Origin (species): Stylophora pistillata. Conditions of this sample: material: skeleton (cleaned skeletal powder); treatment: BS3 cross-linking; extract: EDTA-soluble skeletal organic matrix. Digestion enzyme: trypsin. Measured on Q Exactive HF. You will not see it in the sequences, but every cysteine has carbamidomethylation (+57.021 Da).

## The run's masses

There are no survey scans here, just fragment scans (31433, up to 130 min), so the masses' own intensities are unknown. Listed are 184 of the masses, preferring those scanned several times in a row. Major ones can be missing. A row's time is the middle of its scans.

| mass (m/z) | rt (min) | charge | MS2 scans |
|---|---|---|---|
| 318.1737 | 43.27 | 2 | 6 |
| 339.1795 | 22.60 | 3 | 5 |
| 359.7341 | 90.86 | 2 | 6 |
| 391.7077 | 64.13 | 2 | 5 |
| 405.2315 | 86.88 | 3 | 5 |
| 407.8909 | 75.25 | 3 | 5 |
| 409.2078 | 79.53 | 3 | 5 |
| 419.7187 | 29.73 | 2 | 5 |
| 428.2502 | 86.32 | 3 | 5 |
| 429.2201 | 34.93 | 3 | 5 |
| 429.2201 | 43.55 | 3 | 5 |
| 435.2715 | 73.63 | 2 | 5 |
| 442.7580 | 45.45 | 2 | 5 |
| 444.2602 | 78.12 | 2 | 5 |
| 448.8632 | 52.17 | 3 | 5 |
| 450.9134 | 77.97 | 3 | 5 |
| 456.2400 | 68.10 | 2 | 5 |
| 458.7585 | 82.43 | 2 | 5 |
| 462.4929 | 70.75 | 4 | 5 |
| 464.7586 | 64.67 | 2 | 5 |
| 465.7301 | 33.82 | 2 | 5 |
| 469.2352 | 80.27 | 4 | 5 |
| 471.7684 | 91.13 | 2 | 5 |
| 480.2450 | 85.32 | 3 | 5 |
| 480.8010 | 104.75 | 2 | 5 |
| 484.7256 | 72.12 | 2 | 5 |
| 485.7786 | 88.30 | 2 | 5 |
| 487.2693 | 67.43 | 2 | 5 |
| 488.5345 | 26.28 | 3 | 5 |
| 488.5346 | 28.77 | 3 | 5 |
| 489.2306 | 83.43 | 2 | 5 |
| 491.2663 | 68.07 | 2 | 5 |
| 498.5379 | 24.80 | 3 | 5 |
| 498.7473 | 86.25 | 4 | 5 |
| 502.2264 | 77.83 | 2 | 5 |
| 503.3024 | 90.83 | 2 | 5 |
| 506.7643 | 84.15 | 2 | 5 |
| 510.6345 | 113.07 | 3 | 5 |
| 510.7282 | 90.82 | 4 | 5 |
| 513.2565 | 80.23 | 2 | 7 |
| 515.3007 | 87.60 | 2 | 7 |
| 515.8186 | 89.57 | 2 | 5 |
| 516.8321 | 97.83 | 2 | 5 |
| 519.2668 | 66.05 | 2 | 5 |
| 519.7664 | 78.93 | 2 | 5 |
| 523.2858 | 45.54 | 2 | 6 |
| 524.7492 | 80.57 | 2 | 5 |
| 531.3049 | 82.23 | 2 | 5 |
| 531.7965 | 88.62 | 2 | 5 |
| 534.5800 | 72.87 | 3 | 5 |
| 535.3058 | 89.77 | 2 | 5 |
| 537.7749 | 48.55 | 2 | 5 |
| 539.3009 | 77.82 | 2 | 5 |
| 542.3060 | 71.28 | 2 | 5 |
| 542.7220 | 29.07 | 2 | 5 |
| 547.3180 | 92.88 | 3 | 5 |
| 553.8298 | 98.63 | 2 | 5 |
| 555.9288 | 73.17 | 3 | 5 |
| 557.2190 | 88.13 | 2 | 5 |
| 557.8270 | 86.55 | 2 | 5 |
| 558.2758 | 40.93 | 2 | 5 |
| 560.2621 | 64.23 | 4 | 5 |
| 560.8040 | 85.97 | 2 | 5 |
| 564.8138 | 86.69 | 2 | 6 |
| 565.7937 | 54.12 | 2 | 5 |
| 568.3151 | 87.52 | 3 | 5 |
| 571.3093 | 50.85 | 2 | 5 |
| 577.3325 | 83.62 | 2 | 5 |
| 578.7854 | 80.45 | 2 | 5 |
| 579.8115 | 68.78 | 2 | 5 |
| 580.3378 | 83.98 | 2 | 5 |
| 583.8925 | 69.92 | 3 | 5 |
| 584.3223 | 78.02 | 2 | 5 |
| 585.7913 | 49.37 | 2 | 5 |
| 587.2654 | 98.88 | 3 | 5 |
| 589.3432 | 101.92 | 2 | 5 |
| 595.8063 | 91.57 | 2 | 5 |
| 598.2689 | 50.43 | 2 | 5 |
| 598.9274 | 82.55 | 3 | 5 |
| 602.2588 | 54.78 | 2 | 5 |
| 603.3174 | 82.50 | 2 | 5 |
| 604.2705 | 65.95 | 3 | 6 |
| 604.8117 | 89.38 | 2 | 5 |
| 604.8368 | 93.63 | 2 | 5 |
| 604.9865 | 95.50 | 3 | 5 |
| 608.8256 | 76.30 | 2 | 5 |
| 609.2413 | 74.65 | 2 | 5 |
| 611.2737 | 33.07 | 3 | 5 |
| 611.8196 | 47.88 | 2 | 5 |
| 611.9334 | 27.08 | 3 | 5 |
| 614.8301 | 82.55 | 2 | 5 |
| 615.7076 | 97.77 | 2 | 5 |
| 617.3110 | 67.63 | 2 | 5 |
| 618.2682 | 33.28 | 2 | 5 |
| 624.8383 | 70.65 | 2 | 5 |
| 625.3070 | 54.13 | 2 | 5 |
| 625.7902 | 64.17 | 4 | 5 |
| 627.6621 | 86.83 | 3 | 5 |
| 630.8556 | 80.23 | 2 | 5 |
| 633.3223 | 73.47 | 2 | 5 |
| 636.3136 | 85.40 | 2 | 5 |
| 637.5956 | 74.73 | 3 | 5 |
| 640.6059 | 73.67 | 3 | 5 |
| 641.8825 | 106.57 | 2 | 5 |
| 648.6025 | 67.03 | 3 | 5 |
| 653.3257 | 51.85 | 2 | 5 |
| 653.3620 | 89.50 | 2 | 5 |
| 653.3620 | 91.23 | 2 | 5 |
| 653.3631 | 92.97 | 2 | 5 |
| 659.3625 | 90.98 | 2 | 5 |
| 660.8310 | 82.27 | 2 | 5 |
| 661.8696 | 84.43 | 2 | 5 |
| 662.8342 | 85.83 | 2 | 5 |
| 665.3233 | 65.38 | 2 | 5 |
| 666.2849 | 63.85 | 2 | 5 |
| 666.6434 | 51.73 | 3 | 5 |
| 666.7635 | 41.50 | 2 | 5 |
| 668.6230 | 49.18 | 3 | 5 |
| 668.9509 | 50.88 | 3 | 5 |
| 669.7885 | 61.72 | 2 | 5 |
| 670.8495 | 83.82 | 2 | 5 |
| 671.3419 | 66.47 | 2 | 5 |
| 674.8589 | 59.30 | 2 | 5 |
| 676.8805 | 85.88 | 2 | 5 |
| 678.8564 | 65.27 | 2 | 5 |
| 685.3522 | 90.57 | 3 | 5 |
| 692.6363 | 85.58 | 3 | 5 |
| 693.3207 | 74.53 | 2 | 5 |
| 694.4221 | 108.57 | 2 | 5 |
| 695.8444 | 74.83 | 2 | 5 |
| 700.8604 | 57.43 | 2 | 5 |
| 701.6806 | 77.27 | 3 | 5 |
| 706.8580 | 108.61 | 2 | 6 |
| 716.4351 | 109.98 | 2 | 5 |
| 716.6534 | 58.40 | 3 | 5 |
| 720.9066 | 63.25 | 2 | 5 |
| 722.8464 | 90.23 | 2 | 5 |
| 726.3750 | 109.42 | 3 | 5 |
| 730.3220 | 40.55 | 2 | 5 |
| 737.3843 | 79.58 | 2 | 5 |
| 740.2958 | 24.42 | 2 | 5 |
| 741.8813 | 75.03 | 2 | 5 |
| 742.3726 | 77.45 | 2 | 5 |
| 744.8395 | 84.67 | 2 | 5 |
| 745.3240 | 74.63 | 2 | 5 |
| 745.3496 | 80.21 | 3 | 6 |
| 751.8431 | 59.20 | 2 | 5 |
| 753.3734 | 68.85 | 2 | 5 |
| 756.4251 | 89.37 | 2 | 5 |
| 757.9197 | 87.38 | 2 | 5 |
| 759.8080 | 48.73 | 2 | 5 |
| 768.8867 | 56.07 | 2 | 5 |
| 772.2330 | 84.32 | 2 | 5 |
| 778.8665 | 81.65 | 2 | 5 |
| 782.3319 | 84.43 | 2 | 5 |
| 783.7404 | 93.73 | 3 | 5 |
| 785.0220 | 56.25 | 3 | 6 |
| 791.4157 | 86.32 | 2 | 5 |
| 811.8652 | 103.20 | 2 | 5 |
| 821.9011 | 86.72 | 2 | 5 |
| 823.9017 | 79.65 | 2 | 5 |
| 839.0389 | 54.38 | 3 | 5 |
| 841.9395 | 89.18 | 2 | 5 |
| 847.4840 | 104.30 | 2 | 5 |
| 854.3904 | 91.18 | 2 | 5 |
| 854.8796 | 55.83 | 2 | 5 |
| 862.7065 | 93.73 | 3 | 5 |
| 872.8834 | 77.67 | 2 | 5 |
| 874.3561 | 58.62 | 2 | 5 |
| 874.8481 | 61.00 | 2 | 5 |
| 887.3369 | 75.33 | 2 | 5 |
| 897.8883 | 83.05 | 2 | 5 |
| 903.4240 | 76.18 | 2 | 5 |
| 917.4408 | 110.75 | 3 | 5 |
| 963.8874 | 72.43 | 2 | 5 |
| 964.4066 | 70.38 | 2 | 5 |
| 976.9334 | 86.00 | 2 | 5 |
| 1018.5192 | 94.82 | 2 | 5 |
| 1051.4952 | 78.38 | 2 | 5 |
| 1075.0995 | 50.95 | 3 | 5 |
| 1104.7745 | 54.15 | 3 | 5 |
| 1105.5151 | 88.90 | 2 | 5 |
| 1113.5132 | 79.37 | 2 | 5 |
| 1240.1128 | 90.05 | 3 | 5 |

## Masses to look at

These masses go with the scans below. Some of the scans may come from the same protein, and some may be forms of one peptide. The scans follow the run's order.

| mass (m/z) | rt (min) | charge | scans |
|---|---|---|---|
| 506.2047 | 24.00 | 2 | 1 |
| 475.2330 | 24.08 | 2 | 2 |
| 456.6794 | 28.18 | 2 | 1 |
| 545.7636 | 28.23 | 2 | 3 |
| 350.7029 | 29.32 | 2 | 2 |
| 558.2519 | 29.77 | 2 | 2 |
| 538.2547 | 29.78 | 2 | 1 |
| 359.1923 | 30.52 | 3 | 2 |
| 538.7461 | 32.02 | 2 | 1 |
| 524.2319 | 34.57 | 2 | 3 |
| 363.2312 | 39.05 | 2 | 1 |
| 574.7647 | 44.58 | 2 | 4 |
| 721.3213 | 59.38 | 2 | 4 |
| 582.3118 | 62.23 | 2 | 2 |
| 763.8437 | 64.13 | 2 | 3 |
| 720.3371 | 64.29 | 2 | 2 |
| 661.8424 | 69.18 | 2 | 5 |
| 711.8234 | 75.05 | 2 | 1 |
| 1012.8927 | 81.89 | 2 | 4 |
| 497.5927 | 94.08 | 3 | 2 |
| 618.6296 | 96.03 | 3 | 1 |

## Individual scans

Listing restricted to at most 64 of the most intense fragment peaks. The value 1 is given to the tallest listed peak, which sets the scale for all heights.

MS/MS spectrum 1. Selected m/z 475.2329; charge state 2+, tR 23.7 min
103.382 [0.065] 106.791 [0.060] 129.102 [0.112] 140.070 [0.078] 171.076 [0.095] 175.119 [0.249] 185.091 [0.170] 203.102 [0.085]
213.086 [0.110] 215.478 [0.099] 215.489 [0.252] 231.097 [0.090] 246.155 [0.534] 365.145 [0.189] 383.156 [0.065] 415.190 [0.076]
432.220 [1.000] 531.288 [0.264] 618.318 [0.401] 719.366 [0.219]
Annotation:
432.22	y4
246.16	y2
618.32	y6
531.29	y5
175.12	y1
719.37	y7
213.09	b2-H2O
231.10	b2
203.10	a2
415.19	y4-NH3
Top candidate: ETTSVGEAR (99%)

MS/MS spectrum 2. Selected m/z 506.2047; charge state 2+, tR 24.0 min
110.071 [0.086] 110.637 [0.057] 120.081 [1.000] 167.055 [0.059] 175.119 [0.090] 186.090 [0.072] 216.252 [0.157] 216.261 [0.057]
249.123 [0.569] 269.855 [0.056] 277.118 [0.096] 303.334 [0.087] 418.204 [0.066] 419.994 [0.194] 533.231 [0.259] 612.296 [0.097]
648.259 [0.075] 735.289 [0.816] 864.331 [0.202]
Annotation:
120.08	imm F
735.29	y6
249.12	a2
533.23	y4
864.33	y7
277.12	b2
175.12	y1
648.26	y5
418.20	y3
Top candidate: FESDDNER (99%)

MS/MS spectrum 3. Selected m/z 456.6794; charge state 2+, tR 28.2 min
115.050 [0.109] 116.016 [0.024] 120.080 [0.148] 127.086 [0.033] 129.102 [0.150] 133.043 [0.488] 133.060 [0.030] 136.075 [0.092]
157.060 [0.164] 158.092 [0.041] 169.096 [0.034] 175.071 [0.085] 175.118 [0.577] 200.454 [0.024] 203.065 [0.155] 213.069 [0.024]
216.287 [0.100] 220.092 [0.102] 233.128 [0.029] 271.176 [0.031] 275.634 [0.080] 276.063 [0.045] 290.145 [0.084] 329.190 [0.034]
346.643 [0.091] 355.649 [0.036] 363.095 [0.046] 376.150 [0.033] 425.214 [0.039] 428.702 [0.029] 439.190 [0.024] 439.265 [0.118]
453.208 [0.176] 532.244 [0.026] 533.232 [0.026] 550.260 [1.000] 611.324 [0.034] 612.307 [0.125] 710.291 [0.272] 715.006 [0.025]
Annotation:
550.26	y4
175.12	y1
133.04	imm C(cam)
710.29	y5
453.21	y3
203.07	b2
136.08	imm Y
346.64	y5-H2O^2
175.07	a2
290.15	y2
275.63	y4^2
363.10	b3
276.06	internal DC
158.09	y1-NH3
355.65	y5^2
376.15	internal PYD
532.24	y4-H2O
533.23	y4-NH3
Top candidate: SDCPYDR (99%)

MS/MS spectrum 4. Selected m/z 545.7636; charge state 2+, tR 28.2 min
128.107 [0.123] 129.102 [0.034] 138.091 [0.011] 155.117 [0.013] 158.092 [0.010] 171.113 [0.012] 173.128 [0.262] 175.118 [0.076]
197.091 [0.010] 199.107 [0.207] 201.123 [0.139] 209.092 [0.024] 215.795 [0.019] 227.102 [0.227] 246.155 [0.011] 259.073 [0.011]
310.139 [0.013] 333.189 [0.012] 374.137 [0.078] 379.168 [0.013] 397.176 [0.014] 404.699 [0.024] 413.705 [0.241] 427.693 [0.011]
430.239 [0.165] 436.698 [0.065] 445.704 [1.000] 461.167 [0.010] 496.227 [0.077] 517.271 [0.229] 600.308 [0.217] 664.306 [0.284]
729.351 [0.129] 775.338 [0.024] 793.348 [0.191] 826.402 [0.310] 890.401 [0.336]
Annotation:
445.70	y8^2
890.40	y8
826.40	y8-CH4SO
664.31	y6
173.13	a2
413.71	y8-CH4SO^2
517.27	y5
227.10	internal PE
600.31	y6-CH4SO
199.11	internal TP
793.35	y7
430.24	y4
201.12	b2
729.35	y7-CH4SO
374.14	internal PEM(ox)
496.23	y9^2
175.12	y1
436.70	y8-H2O^2
775.34	y7-H2O
209.09	internal PE-H2O
397.18	y7^2
333.19	y3
171.11	internal TP-CO
246.16	y2
158.09	y1-NH3
461.17	internal PEM(ox)S
Top candidate: VTPEM(ox)SPSAR (99%)

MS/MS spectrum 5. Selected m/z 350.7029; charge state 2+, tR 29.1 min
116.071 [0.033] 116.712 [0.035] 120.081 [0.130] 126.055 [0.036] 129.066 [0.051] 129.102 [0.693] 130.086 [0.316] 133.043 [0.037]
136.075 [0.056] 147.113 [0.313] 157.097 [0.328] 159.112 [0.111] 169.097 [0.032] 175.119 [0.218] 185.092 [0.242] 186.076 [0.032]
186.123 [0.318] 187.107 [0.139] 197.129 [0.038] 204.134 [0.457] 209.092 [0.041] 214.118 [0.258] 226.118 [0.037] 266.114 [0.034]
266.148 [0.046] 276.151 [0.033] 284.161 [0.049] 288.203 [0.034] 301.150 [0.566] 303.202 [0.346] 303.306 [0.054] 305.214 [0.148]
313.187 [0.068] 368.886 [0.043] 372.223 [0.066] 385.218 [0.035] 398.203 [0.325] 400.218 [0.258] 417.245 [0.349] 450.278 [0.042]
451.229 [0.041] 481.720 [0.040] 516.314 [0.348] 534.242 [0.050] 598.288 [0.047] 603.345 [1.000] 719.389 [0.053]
Annotation:
603.35	y6
129.10	y1-H2O
301.15	internal SVN
204.13	y2
417.25	y4
516.31	y5
303.20	y3
157.10	a2
398.20	b4
186.12	y2-H2O
130.09	y1-NH3
147.11	y1
214.12	internal VN
400.22	y4-NH3
185.09	b2
187.11	y2-NH3
313.19	internal VNV
284.16	b3
266.15	b3-H2O
Top candidate: PSVNVGK (99%)

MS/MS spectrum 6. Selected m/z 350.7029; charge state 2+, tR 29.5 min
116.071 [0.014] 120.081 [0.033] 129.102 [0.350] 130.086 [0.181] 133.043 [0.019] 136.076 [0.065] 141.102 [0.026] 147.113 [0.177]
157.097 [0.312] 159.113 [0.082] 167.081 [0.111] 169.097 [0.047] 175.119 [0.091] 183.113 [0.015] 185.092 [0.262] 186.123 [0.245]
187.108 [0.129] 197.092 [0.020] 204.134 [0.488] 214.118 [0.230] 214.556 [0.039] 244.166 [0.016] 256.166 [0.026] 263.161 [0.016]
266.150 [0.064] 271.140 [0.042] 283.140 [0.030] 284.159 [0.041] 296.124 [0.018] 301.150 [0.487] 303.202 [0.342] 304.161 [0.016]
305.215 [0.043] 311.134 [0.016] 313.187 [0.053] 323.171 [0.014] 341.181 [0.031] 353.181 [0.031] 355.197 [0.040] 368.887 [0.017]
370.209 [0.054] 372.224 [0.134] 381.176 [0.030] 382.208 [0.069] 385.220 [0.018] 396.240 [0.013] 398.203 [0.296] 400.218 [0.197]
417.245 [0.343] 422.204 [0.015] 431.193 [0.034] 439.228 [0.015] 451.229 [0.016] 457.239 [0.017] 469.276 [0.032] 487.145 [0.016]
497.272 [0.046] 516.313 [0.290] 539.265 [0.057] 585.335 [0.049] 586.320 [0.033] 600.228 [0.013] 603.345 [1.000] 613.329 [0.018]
Same precursor as scan 5 and at about the same time. Shared peaks include that scan's b3, b4, y1, y2, y3, y4, y5 and y6.
Annotation:
603.35	y6
204.13	y2
301.15	internal SVN
129.10	y1-H2O
417.25	y4
303.20	y3
157.10	a2
398.20	b4
516.31	y5
185.09	b2
186.12	y2-H2O
214.12	internal VN
400.22	y4-NH3
130.09	y1-NH3
147.11	y1
187.11	y2-NH3
167.08	b2-H2O
266.15	b3-H2O
370.21	a4
313.19	internal VNV
585.34	y6-H2O
497.27	b5
271.14	internal NVG
284.16	b3
586.32	y6-NH3
469.28	a5
381.18	b4-NH3
283.14	internal SVN-H2O
256.17	a3
Top candidate: PSVNVGK (99%)

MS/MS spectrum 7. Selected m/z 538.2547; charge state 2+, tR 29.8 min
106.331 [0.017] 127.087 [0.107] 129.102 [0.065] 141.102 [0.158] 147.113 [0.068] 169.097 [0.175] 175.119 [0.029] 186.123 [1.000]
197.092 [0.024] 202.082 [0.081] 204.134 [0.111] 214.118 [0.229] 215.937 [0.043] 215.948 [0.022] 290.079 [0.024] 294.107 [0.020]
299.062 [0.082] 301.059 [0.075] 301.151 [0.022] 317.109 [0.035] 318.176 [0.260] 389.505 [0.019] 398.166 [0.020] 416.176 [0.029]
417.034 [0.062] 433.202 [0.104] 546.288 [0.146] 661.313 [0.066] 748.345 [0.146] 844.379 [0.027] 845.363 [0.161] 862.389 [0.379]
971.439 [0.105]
Annotation:
186.12	a2
862.39	y8
318.18	y3
214.12	b2
845.36	y8-NH3
748.35	y7
546.29	y5
204.13	y2
433.20	y4
202.08	internal NS
147.11	y1
661.31	y6
129.10	y1-H2O
317.11	internal NSD
416.18	y4-NH3
844.38	y8-H2O
197.09	b2-NH3
301.15	y3-NH3
398.17	b4-NH3
Top candidate: NVNSDLDNGK (99%)

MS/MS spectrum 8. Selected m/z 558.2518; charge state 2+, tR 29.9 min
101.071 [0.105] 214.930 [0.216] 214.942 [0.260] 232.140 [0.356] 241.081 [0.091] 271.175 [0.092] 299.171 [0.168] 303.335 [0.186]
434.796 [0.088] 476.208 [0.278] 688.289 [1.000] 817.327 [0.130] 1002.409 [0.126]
Annotation:
688.29	y6
232.14	y2
476.21	y4
299.17	b3
817.33	y7
1002.41	y9
101.07	imm Q
271.18	a3
Top candidate: LGQEPDEDGR (99%)

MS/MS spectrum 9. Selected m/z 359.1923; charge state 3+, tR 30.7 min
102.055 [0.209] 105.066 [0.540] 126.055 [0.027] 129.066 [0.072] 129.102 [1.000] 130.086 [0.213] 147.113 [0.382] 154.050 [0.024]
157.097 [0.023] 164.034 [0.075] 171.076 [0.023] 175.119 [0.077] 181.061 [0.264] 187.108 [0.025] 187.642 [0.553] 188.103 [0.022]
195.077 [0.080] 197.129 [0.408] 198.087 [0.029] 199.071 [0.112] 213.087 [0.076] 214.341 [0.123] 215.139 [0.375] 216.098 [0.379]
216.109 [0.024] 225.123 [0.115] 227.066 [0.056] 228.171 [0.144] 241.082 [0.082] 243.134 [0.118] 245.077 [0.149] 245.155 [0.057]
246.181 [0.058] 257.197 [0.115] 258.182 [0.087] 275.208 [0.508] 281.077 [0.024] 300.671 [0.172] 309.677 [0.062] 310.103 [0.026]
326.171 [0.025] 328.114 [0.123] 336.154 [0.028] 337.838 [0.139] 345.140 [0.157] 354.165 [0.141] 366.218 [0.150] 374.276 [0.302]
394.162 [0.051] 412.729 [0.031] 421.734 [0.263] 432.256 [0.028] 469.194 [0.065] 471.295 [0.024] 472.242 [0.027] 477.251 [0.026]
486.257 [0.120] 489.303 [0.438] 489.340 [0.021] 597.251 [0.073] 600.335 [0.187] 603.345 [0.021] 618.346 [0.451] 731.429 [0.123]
Annotation:
129.10	y1-H2O
187.64	y3^2
275.21	y2
618.35	y5
489.30	y4
197.13	internal TL-H2O
147.11	y1
216.10	a2
215.14	internal TL
374.28	y3
130.09	y1-NH3
102.06	imm E
600.34	y5-H2O
300.67	y5-H2O^2
345.14	b3
366.22	y6^2
245.08	internal ED
228.17	internal VK
328.11	b3-NH3
731.43	y6
243.13	internal LE
225.12	internal LE-H2O
257.20	y2-H2O
258.18	y2-NH3
309.68	y5^2
245.16	y4^2
227.07	b2-NH3
472.24	internal EDVK
471.30	y4-H2O
Top candidate: QDTLEDVKK (99%)

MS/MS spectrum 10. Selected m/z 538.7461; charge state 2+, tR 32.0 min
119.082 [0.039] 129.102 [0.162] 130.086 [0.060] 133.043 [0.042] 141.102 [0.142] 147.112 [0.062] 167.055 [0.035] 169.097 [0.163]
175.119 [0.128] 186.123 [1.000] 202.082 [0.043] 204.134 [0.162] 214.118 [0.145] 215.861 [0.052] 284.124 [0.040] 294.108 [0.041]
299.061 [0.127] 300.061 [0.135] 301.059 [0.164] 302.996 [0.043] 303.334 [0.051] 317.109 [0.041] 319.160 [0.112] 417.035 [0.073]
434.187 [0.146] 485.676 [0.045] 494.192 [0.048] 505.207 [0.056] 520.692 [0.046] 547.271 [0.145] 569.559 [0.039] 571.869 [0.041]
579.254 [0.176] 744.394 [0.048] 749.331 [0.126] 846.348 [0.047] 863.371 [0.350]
Compared with scan 7, the neutral mass is about 0.98 Da heavier. The peaks in common include that scan's b2, y1 and y2. Shifted by that mass: scan 7's y3 to 319.16, y4 to 434.19, y5 to 547.27, y7 to 749.33, y8 to 863.37.
Annotation:
186.12	a2
863.37	y8
129.10	y1-H2O
204.13	y2
434.19	y4
214.12	b2
547.27	y5
749.33	y7
319.16	y3
147.11	y1
130.09	y1-NH3
846.35	y8-NH3
202.08	internal NS
317.11	internal NSD
Top candidate: NVNSDLDN(deam)GK (99%)

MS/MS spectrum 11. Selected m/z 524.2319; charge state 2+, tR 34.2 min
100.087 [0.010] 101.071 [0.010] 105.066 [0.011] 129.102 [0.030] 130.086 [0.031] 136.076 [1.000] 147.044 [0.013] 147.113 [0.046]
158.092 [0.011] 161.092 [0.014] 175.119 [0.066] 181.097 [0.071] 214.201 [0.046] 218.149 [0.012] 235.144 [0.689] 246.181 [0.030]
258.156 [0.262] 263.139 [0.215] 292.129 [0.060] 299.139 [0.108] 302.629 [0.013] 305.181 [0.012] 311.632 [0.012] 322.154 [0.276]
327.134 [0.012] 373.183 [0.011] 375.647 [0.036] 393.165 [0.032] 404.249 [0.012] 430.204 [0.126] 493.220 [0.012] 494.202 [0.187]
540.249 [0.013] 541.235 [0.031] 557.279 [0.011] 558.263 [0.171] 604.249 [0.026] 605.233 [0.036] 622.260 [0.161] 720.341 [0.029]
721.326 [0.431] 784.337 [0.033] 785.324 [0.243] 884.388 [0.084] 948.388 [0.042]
Annotation:
136.08	imm Y
235.14	a2
721.33	y6-CH4SO
322.15	y2
258.16	y2-CH4SO
785.32	y6
263.14	b2
494.20	y4
558.26	y5-CH4SO
622.26	y5
430.20	y4-CH4SO
299.14	internal YY-CO
884.39	y7-CH4SO
175.12	y1
292.13	internal YQ
948.39	y7
605.23	y5-NH3
393.17	y6^2
311.63	y5^2
327.13	internal YY
158.09	y1-NH3
373.18	y3-CH4SO
101.07	imm Q
Top candidate: VYYQGN(deam)M(ox)R (98%)

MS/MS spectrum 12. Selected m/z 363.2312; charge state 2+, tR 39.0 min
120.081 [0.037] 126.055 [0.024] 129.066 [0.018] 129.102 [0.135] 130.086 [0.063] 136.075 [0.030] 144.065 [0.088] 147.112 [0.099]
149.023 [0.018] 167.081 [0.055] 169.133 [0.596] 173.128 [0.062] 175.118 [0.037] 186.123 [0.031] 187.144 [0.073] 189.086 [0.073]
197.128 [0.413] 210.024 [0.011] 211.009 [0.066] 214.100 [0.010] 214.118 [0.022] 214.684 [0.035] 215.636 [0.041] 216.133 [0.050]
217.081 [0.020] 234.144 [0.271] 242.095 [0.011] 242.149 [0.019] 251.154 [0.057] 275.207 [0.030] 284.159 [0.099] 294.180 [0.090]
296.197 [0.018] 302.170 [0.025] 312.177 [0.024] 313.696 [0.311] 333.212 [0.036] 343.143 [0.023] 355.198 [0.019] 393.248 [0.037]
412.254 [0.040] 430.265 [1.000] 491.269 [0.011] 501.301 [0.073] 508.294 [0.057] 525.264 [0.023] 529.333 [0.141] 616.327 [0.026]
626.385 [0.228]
Annotation:
430.27	y4
169.13	a2
197.13	b2
313.70	y6^2
626.39	y6
529.33	y5
129.10	y1-H2O
284.16	internal VPS
147.11	y1
294.18	internal PVP
130.09	y1-NH3
215.64	y4^2
412.25	y4-H2O
393.25	b4
333.21	y3
296.20	b3
Top candidate: VPVPSVK (95%)

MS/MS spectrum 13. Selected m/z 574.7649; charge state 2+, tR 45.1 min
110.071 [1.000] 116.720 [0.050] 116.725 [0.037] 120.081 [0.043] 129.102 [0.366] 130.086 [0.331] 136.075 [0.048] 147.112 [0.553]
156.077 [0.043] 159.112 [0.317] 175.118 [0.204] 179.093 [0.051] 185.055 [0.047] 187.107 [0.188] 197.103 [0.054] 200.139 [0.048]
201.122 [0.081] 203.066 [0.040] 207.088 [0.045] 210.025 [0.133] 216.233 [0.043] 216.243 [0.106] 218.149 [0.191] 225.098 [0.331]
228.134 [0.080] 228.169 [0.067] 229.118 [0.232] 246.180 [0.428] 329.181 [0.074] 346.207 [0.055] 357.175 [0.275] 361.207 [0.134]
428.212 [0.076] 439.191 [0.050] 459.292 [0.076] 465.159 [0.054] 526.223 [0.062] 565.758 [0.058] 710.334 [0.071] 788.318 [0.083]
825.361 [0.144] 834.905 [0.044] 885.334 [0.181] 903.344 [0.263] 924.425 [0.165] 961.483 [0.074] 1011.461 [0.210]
Annotation:
110.07	imm H
147.11	y1
246.18	y2
129.10	y1-H2O
130.09	y1-NH3
225.10	b2
159.11	internal SV-CO
903.34	b8
1011.46	y9
187.11	internal SV
885.33	b8-H2O
924.43	y8
825.36	y7
361.21	y3
788.32	b7
710.33	y6
228.17	y2-H2O
526.22	b5
565.76	p-H2O^2
465.16	internal DSFD
197.10	a2
439.19	b4
185.06	internal DS-H2O
207.09	b2-H2O
120.08	imm F
203.07	internal DS
Top candidate: HSVDSFDDVK (99%)

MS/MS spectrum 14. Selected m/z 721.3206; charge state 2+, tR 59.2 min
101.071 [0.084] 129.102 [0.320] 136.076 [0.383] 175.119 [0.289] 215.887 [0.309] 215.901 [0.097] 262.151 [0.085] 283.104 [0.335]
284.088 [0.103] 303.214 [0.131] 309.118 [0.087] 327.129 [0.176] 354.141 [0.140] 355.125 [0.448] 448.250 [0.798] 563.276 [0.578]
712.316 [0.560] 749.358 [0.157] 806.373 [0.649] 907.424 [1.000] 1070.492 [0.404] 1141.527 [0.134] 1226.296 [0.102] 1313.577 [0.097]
Annotation:
907.42	y8
448.25	y4
806.37	y7
563.28	y5
712.32	p-H2O^2
355.13	b4-NH3
1070.49	y9
136.08	imm Y
283.10	b3-H2O
175.12	y1
749.36	y6
354.14	b4-H2O
1141.53	y10
284.09	b3-NH3
1313.58	y12
262.15	y2
101.07	a1
Top candidate: QGN(deam)AYTGWN(deam)SVSR (90%)

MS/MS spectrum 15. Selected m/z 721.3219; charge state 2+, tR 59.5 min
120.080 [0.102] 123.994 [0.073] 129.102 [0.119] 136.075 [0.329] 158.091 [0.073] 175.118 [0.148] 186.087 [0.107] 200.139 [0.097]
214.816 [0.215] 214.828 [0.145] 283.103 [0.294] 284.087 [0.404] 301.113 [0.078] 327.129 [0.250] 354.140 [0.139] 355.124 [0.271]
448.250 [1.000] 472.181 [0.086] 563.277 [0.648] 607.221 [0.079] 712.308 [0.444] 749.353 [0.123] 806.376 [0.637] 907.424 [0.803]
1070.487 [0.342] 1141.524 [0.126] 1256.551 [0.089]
Same precursor as scan 14 and at about the same time. Shared peaks include scan 14's y1, y4, y5, y6, y7, y8, y9 and y10.
Annotation:
448.25	y4
907.42	y8
563.28	y5
806.38	y7
712.31	p-H2O^2
284.09	b3-NH3
1070.49	y9
136.08	imm Y
283.10	b3-H2O
355.12	b4-NH3
175.12	y1
354.14	b4-H2O
1141.52	y10
749.35	y6
186.09	b2
1256.55	y11
301.11	b3
158.09	a2
Top candidate: QGN(deam)AYTGWN(deam)SVSR (99%)

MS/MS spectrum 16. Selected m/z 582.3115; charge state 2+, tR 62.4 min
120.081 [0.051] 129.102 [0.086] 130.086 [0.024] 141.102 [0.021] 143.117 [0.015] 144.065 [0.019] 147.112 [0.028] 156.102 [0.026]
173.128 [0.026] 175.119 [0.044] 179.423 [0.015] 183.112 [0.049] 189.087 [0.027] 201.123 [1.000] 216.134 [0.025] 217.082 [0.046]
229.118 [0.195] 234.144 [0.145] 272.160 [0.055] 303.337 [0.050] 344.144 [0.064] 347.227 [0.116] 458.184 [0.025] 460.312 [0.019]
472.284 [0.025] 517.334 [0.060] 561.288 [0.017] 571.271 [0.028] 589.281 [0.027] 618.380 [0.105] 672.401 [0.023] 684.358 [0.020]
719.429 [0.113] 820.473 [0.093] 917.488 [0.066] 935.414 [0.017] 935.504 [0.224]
Annotation:
201.12	a2
935.50	y9
229.12	b2
234.14	y2
347.23	y3
719.43	y7
618.38	y6
820.47	y8
129.10	y1-H2O
917.49	y9-H2O
344.14	b3
517.33	y5
272.16	internal TGI
217.08	internal DT
147.11	y1
189.09	internal DT-CO
216.13	y2-H2O
130.09	y1-NH3
460.31	y4
Top candidate: DLDTTTGIISK (99%)

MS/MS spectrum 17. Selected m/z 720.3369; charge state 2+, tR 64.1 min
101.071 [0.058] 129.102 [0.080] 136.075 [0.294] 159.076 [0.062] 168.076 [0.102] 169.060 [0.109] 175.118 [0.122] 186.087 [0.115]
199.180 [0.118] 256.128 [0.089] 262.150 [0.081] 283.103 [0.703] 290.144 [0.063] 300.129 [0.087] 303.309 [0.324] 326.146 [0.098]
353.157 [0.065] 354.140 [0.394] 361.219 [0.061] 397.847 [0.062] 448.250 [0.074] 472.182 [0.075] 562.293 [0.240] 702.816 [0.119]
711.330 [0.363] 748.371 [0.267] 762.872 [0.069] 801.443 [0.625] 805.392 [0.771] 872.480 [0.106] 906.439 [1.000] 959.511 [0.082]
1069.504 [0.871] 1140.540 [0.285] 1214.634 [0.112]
Against scan 14, the neutral mass is about 1.97 Da lighter. The peaks in common include scan 14's y1, y2 and y4.
Annotation:
906.44	y8
1069.50	y9
805.39	y7
283.10	b3-NH3
354.14	b4-NH3
711.33	p-H2O^2
136.08	imm Y
1140.54	y10
748.37	y6
562.29	y5
175.12	y1
186.09	b2
169.06	b2-NH3
168.08	b2-H2O
300.13	b3
262.15	y2
448.25	y4
353.16	b4-H2O
159.08	internal TG
361.22	y3
101.07	a1
Top candidate: QGNAYTGWNSVSR (99%)

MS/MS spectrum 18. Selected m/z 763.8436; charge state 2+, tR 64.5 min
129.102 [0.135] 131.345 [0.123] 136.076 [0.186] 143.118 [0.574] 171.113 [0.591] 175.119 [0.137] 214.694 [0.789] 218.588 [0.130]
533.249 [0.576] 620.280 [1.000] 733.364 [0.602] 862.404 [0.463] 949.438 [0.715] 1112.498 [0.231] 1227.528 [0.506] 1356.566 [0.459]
Annotation:
620.28	y5
949.44	y8
733.36	y6
171.11	b2
533.25	y4
143.12	a2
1227.53	y10
862.40	y7
1356.57	y11
1112.50	y9
136.08	imm Y
175.12	y1
Top candidate: AVEDYSELSPTCR (99%)

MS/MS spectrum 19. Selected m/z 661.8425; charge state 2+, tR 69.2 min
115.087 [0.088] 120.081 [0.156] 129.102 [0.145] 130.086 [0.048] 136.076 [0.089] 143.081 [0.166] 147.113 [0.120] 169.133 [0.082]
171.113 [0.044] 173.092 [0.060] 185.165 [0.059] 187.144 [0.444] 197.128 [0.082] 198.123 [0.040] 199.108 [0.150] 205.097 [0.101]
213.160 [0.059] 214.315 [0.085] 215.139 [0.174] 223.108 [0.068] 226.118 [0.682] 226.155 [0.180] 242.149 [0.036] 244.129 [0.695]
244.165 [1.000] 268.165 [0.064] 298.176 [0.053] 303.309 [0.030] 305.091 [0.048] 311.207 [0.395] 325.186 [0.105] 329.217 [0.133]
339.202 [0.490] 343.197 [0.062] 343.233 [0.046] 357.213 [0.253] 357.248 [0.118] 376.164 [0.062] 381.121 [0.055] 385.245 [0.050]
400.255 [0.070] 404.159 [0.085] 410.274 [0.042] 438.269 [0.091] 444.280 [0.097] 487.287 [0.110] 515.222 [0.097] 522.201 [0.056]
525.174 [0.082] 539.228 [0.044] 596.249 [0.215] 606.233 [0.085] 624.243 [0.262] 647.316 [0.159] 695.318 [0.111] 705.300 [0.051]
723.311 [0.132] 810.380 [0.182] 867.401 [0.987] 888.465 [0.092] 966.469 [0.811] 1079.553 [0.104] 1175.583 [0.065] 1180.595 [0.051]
Annotation:
244.17	y2
867.40	y8
966.47	y9
244.13	b3
226.12	b3-H2O
339.20	b4-H2O
187.14	internal TI-CO
357.21	b4
810.38	y7
226.16	y2-H2O
215.14	internal TI
143.08	b2
647.32	y6
129.10	y1-H2O
329.22	a4
147.11	y1
487.29	y5
1079.55	y10
438.27	b5-H2O
136.08	imm Y
115.09	a2
404.16	internal CSGV
197.13	internal VP
169.13	internal VP-CO
400.26	y4
173.09	internal AT
185.17	internal IV-CO
213.16	internal IV
381.12	internal GYC
1180.60	y11
385.25	internal ATIV
130.09	y1-NH3
305.09	internal CSG
343.23	y3
Top candidate: AATIVGYCSGVPK (99%)

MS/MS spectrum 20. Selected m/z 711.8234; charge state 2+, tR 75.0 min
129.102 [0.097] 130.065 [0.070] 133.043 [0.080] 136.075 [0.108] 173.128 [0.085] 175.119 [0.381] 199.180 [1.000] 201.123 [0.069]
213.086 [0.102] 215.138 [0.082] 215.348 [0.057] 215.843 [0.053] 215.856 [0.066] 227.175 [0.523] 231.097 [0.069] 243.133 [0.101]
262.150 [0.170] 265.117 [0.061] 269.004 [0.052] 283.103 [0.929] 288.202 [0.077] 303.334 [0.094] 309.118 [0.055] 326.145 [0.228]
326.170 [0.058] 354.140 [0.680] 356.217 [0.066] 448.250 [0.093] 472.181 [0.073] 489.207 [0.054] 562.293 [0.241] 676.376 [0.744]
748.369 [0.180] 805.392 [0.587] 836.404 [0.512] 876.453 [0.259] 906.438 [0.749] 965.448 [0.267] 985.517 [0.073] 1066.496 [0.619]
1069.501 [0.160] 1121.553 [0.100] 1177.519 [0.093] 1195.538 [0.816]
Relative to scan 17, this peptide measures about 17.03 Da lighter. Recurring here: scan 17's y1, y2, y4, y5, y6, y7, y8 and y9. Shifted by that mass: scan 17's b3 to 283.10.
Annotation:
283.10	b3
906.44	y8
354.14	b4
805.39	y7
175.12	y1
562.29	y5
326.15	a4
748.37	y6
262.15	y2
1069.50	y9
136.08	imm Y
448.25	y4
Top candidate: (pyro)-QGNAYTGWNSVSR (99%)

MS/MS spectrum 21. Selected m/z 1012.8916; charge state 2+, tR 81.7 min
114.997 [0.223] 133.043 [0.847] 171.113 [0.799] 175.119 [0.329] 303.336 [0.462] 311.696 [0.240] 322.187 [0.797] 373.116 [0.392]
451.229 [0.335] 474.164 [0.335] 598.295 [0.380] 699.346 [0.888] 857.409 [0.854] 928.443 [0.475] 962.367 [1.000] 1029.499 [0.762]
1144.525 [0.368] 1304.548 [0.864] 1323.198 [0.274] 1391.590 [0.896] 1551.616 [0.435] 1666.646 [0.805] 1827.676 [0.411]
Annotation:
962.37	y16^2
1391.59	y12
699.35	y5
1304.55	y11
857.41	y7
133.04	imm C(cam)
1666.65	y14
171.11	a2
322.19	y2
1029.50	y9
928.44	y8
1551.62	y13
373.12	internal PCD
598.30	y4
1144.53	y10
451.23	y3
474.16	b4
175.12	y1
Top candidate: TPCDCSCDTASATFEFR (99%)

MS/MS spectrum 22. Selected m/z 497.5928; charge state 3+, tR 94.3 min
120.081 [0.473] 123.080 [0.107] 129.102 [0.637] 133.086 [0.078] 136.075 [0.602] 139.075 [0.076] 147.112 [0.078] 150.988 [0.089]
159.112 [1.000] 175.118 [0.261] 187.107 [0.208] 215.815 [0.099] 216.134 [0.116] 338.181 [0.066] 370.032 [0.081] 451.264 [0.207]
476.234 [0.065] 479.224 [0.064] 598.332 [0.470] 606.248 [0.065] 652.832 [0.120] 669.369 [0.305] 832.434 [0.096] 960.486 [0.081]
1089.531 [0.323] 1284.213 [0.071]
Annotation:
159.11	a2
136.08	imm Y
120.08	imm F
598.33	y4
1089.53	y8
669.37	y5
175.12	y1
187.11	b2
451.26	y3
652.83	y10^2
216.13	internal SK
832.43	y6
960.49	y7
338.18	y2
Top candidate: SVSKEQYAFLYR (99%)

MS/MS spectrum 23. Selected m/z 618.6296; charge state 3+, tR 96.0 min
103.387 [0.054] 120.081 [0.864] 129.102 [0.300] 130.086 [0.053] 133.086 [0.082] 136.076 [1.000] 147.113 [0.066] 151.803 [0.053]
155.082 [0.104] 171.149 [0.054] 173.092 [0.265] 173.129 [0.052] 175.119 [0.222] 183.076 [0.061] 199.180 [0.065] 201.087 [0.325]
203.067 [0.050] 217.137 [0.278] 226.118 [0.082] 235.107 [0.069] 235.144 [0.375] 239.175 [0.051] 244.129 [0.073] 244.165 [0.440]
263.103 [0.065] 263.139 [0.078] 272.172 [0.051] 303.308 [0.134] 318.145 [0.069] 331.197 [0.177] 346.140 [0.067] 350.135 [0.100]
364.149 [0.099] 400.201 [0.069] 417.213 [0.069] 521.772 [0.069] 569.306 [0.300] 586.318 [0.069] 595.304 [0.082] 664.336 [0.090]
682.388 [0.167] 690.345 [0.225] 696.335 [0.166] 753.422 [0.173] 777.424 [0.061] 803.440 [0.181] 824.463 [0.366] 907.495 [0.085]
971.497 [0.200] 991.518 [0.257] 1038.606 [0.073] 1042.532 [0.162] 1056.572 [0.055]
Annotation:
136.08	imm Y
120.08	imm F
244.17	y2
235.14	internal YV-CO
824.46	y8
201.09	b2
129.10	y1-H2O
569.31	y5
173.09	a2
971.50	y9
331.20	y3
753.42	y7
682.39	y6
696.34	y13^2
1042.53	y10
350.14	internal SDF
364.15	b3
664.34	y13-CH4SO^2
907.50	y9-CH4SO
595.30	y11^2
263.14	internal YV
235.11	internal AY
521.77	y10^2
346.14	b3-H2O
147.11	y1
263.10	internal DF
183.08	b2-H2O
130.09	y1-NH3
203.07	internal SD
Top candidate: EAYVSDFAM(ox)AAIHTSPK (99%)

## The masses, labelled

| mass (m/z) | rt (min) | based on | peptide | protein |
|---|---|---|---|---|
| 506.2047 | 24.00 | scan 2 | FESDDNER | Uncharacterized protein (A0A2B4SRX6) |
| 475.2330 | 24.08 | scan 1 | ETTSVGEAR | DNASE1L3 |
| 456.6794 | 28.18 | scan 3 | SDCPYDR | DNASE1L3 |
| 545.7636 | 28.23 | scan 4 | VTPEM(ox)SPSAR | C3/C5 convertase (A0A2B4SDG2) |
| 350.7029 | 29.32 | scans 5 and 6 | PSVNVGK | Uncharacterized protein (A0A2B4SRX6) |
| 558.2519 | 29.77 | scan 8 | LGQEPDEDGR | C3/C5 convertase (A0A2B4SDG2) |
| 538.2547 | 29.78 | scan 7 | NVNSDLDNGK | Cthrc1 |
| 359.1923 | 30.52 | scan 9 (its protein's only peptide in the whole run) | QDTLEDVKK | SBNO1 (rests on one peptide) |
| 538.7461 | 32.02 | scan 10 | NVNSDLDN(deam)GK | Cthrc1 |
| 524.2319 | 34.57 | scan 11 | VYYQGN(deam)M(ox)R | Cthrc1 |
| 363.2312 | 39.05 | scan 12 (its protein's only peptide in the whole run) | VPVPSVK | Spon1 (rests on one peptide) |
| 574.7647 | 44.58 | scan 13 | HSVDSFDDVK | Uncharacterized protein (A0A2B4SRX6) |
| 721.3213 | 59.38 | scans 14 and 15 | QGN(deam)AYTGWN(deam)SVSR | Cthrc1 |
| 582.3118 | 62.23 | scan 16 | DLDTTTGIISK | C3/C5 convertase (A0A2B4SDG2) |
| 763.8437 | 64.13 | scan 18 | AVEDYSELSPTCR | C3/C5 convertase (A0A2B4SDG2) |
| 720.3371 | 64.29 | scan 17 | QGNAYTGWNSVSR | Cthrc1 |
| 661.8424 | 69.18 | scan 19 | AATIVGYCSGVPK | Cthrc1 |
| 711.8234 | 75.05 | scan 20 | (pyro)-QGNAYTGWNSVSR | Cthrc1 |
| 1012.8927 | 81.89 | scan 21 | TPCDCSCDTASATFEFR | Uncharacterized protein (A0A2B4RG31) |
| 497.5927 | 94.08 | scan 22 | SVSKEQYAFLYR | DNASE1L3 |
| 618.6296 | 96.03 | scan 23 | EAYVSDFAM(ox)AAIHTSPK | DNASE1L3 |

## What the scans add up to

- Scans 1, 3, 22 and 23: 4 peptides of Deoxyribonuclease gamma (DNASE1L3, A0A2B4STH0). These scans cover residues 154-165, 197-213, 282-288 and 403-411 of its 495 residues.
- Scans 2, 5, 6 and 13: 3 peptides of Uncharacterized protein (AWC38_SpisGene3547, A0A2B4SRX6). These scans cover residues 163-172, 344-351 and 368-374 of its 407 residues.
- Scans 4, 8, 16 and 18: 4 peptides of C3/C5 convertase (C3, A0A2B4SDG2). These scans cover residues 1047-1057, 1368-1377, 1511-1520 and 1526-1538 of its 2548 residues.
- Scans 7, 10, 11, 14, 15, 17, 19 and 20: 4 peptides of Collagen triple helix repeat-containing protein 1 (Cthrc1, A0A2B4SSN4). These scans cover residues 91-100, 117-124, 162-174 and 191-203 of its 213 residues.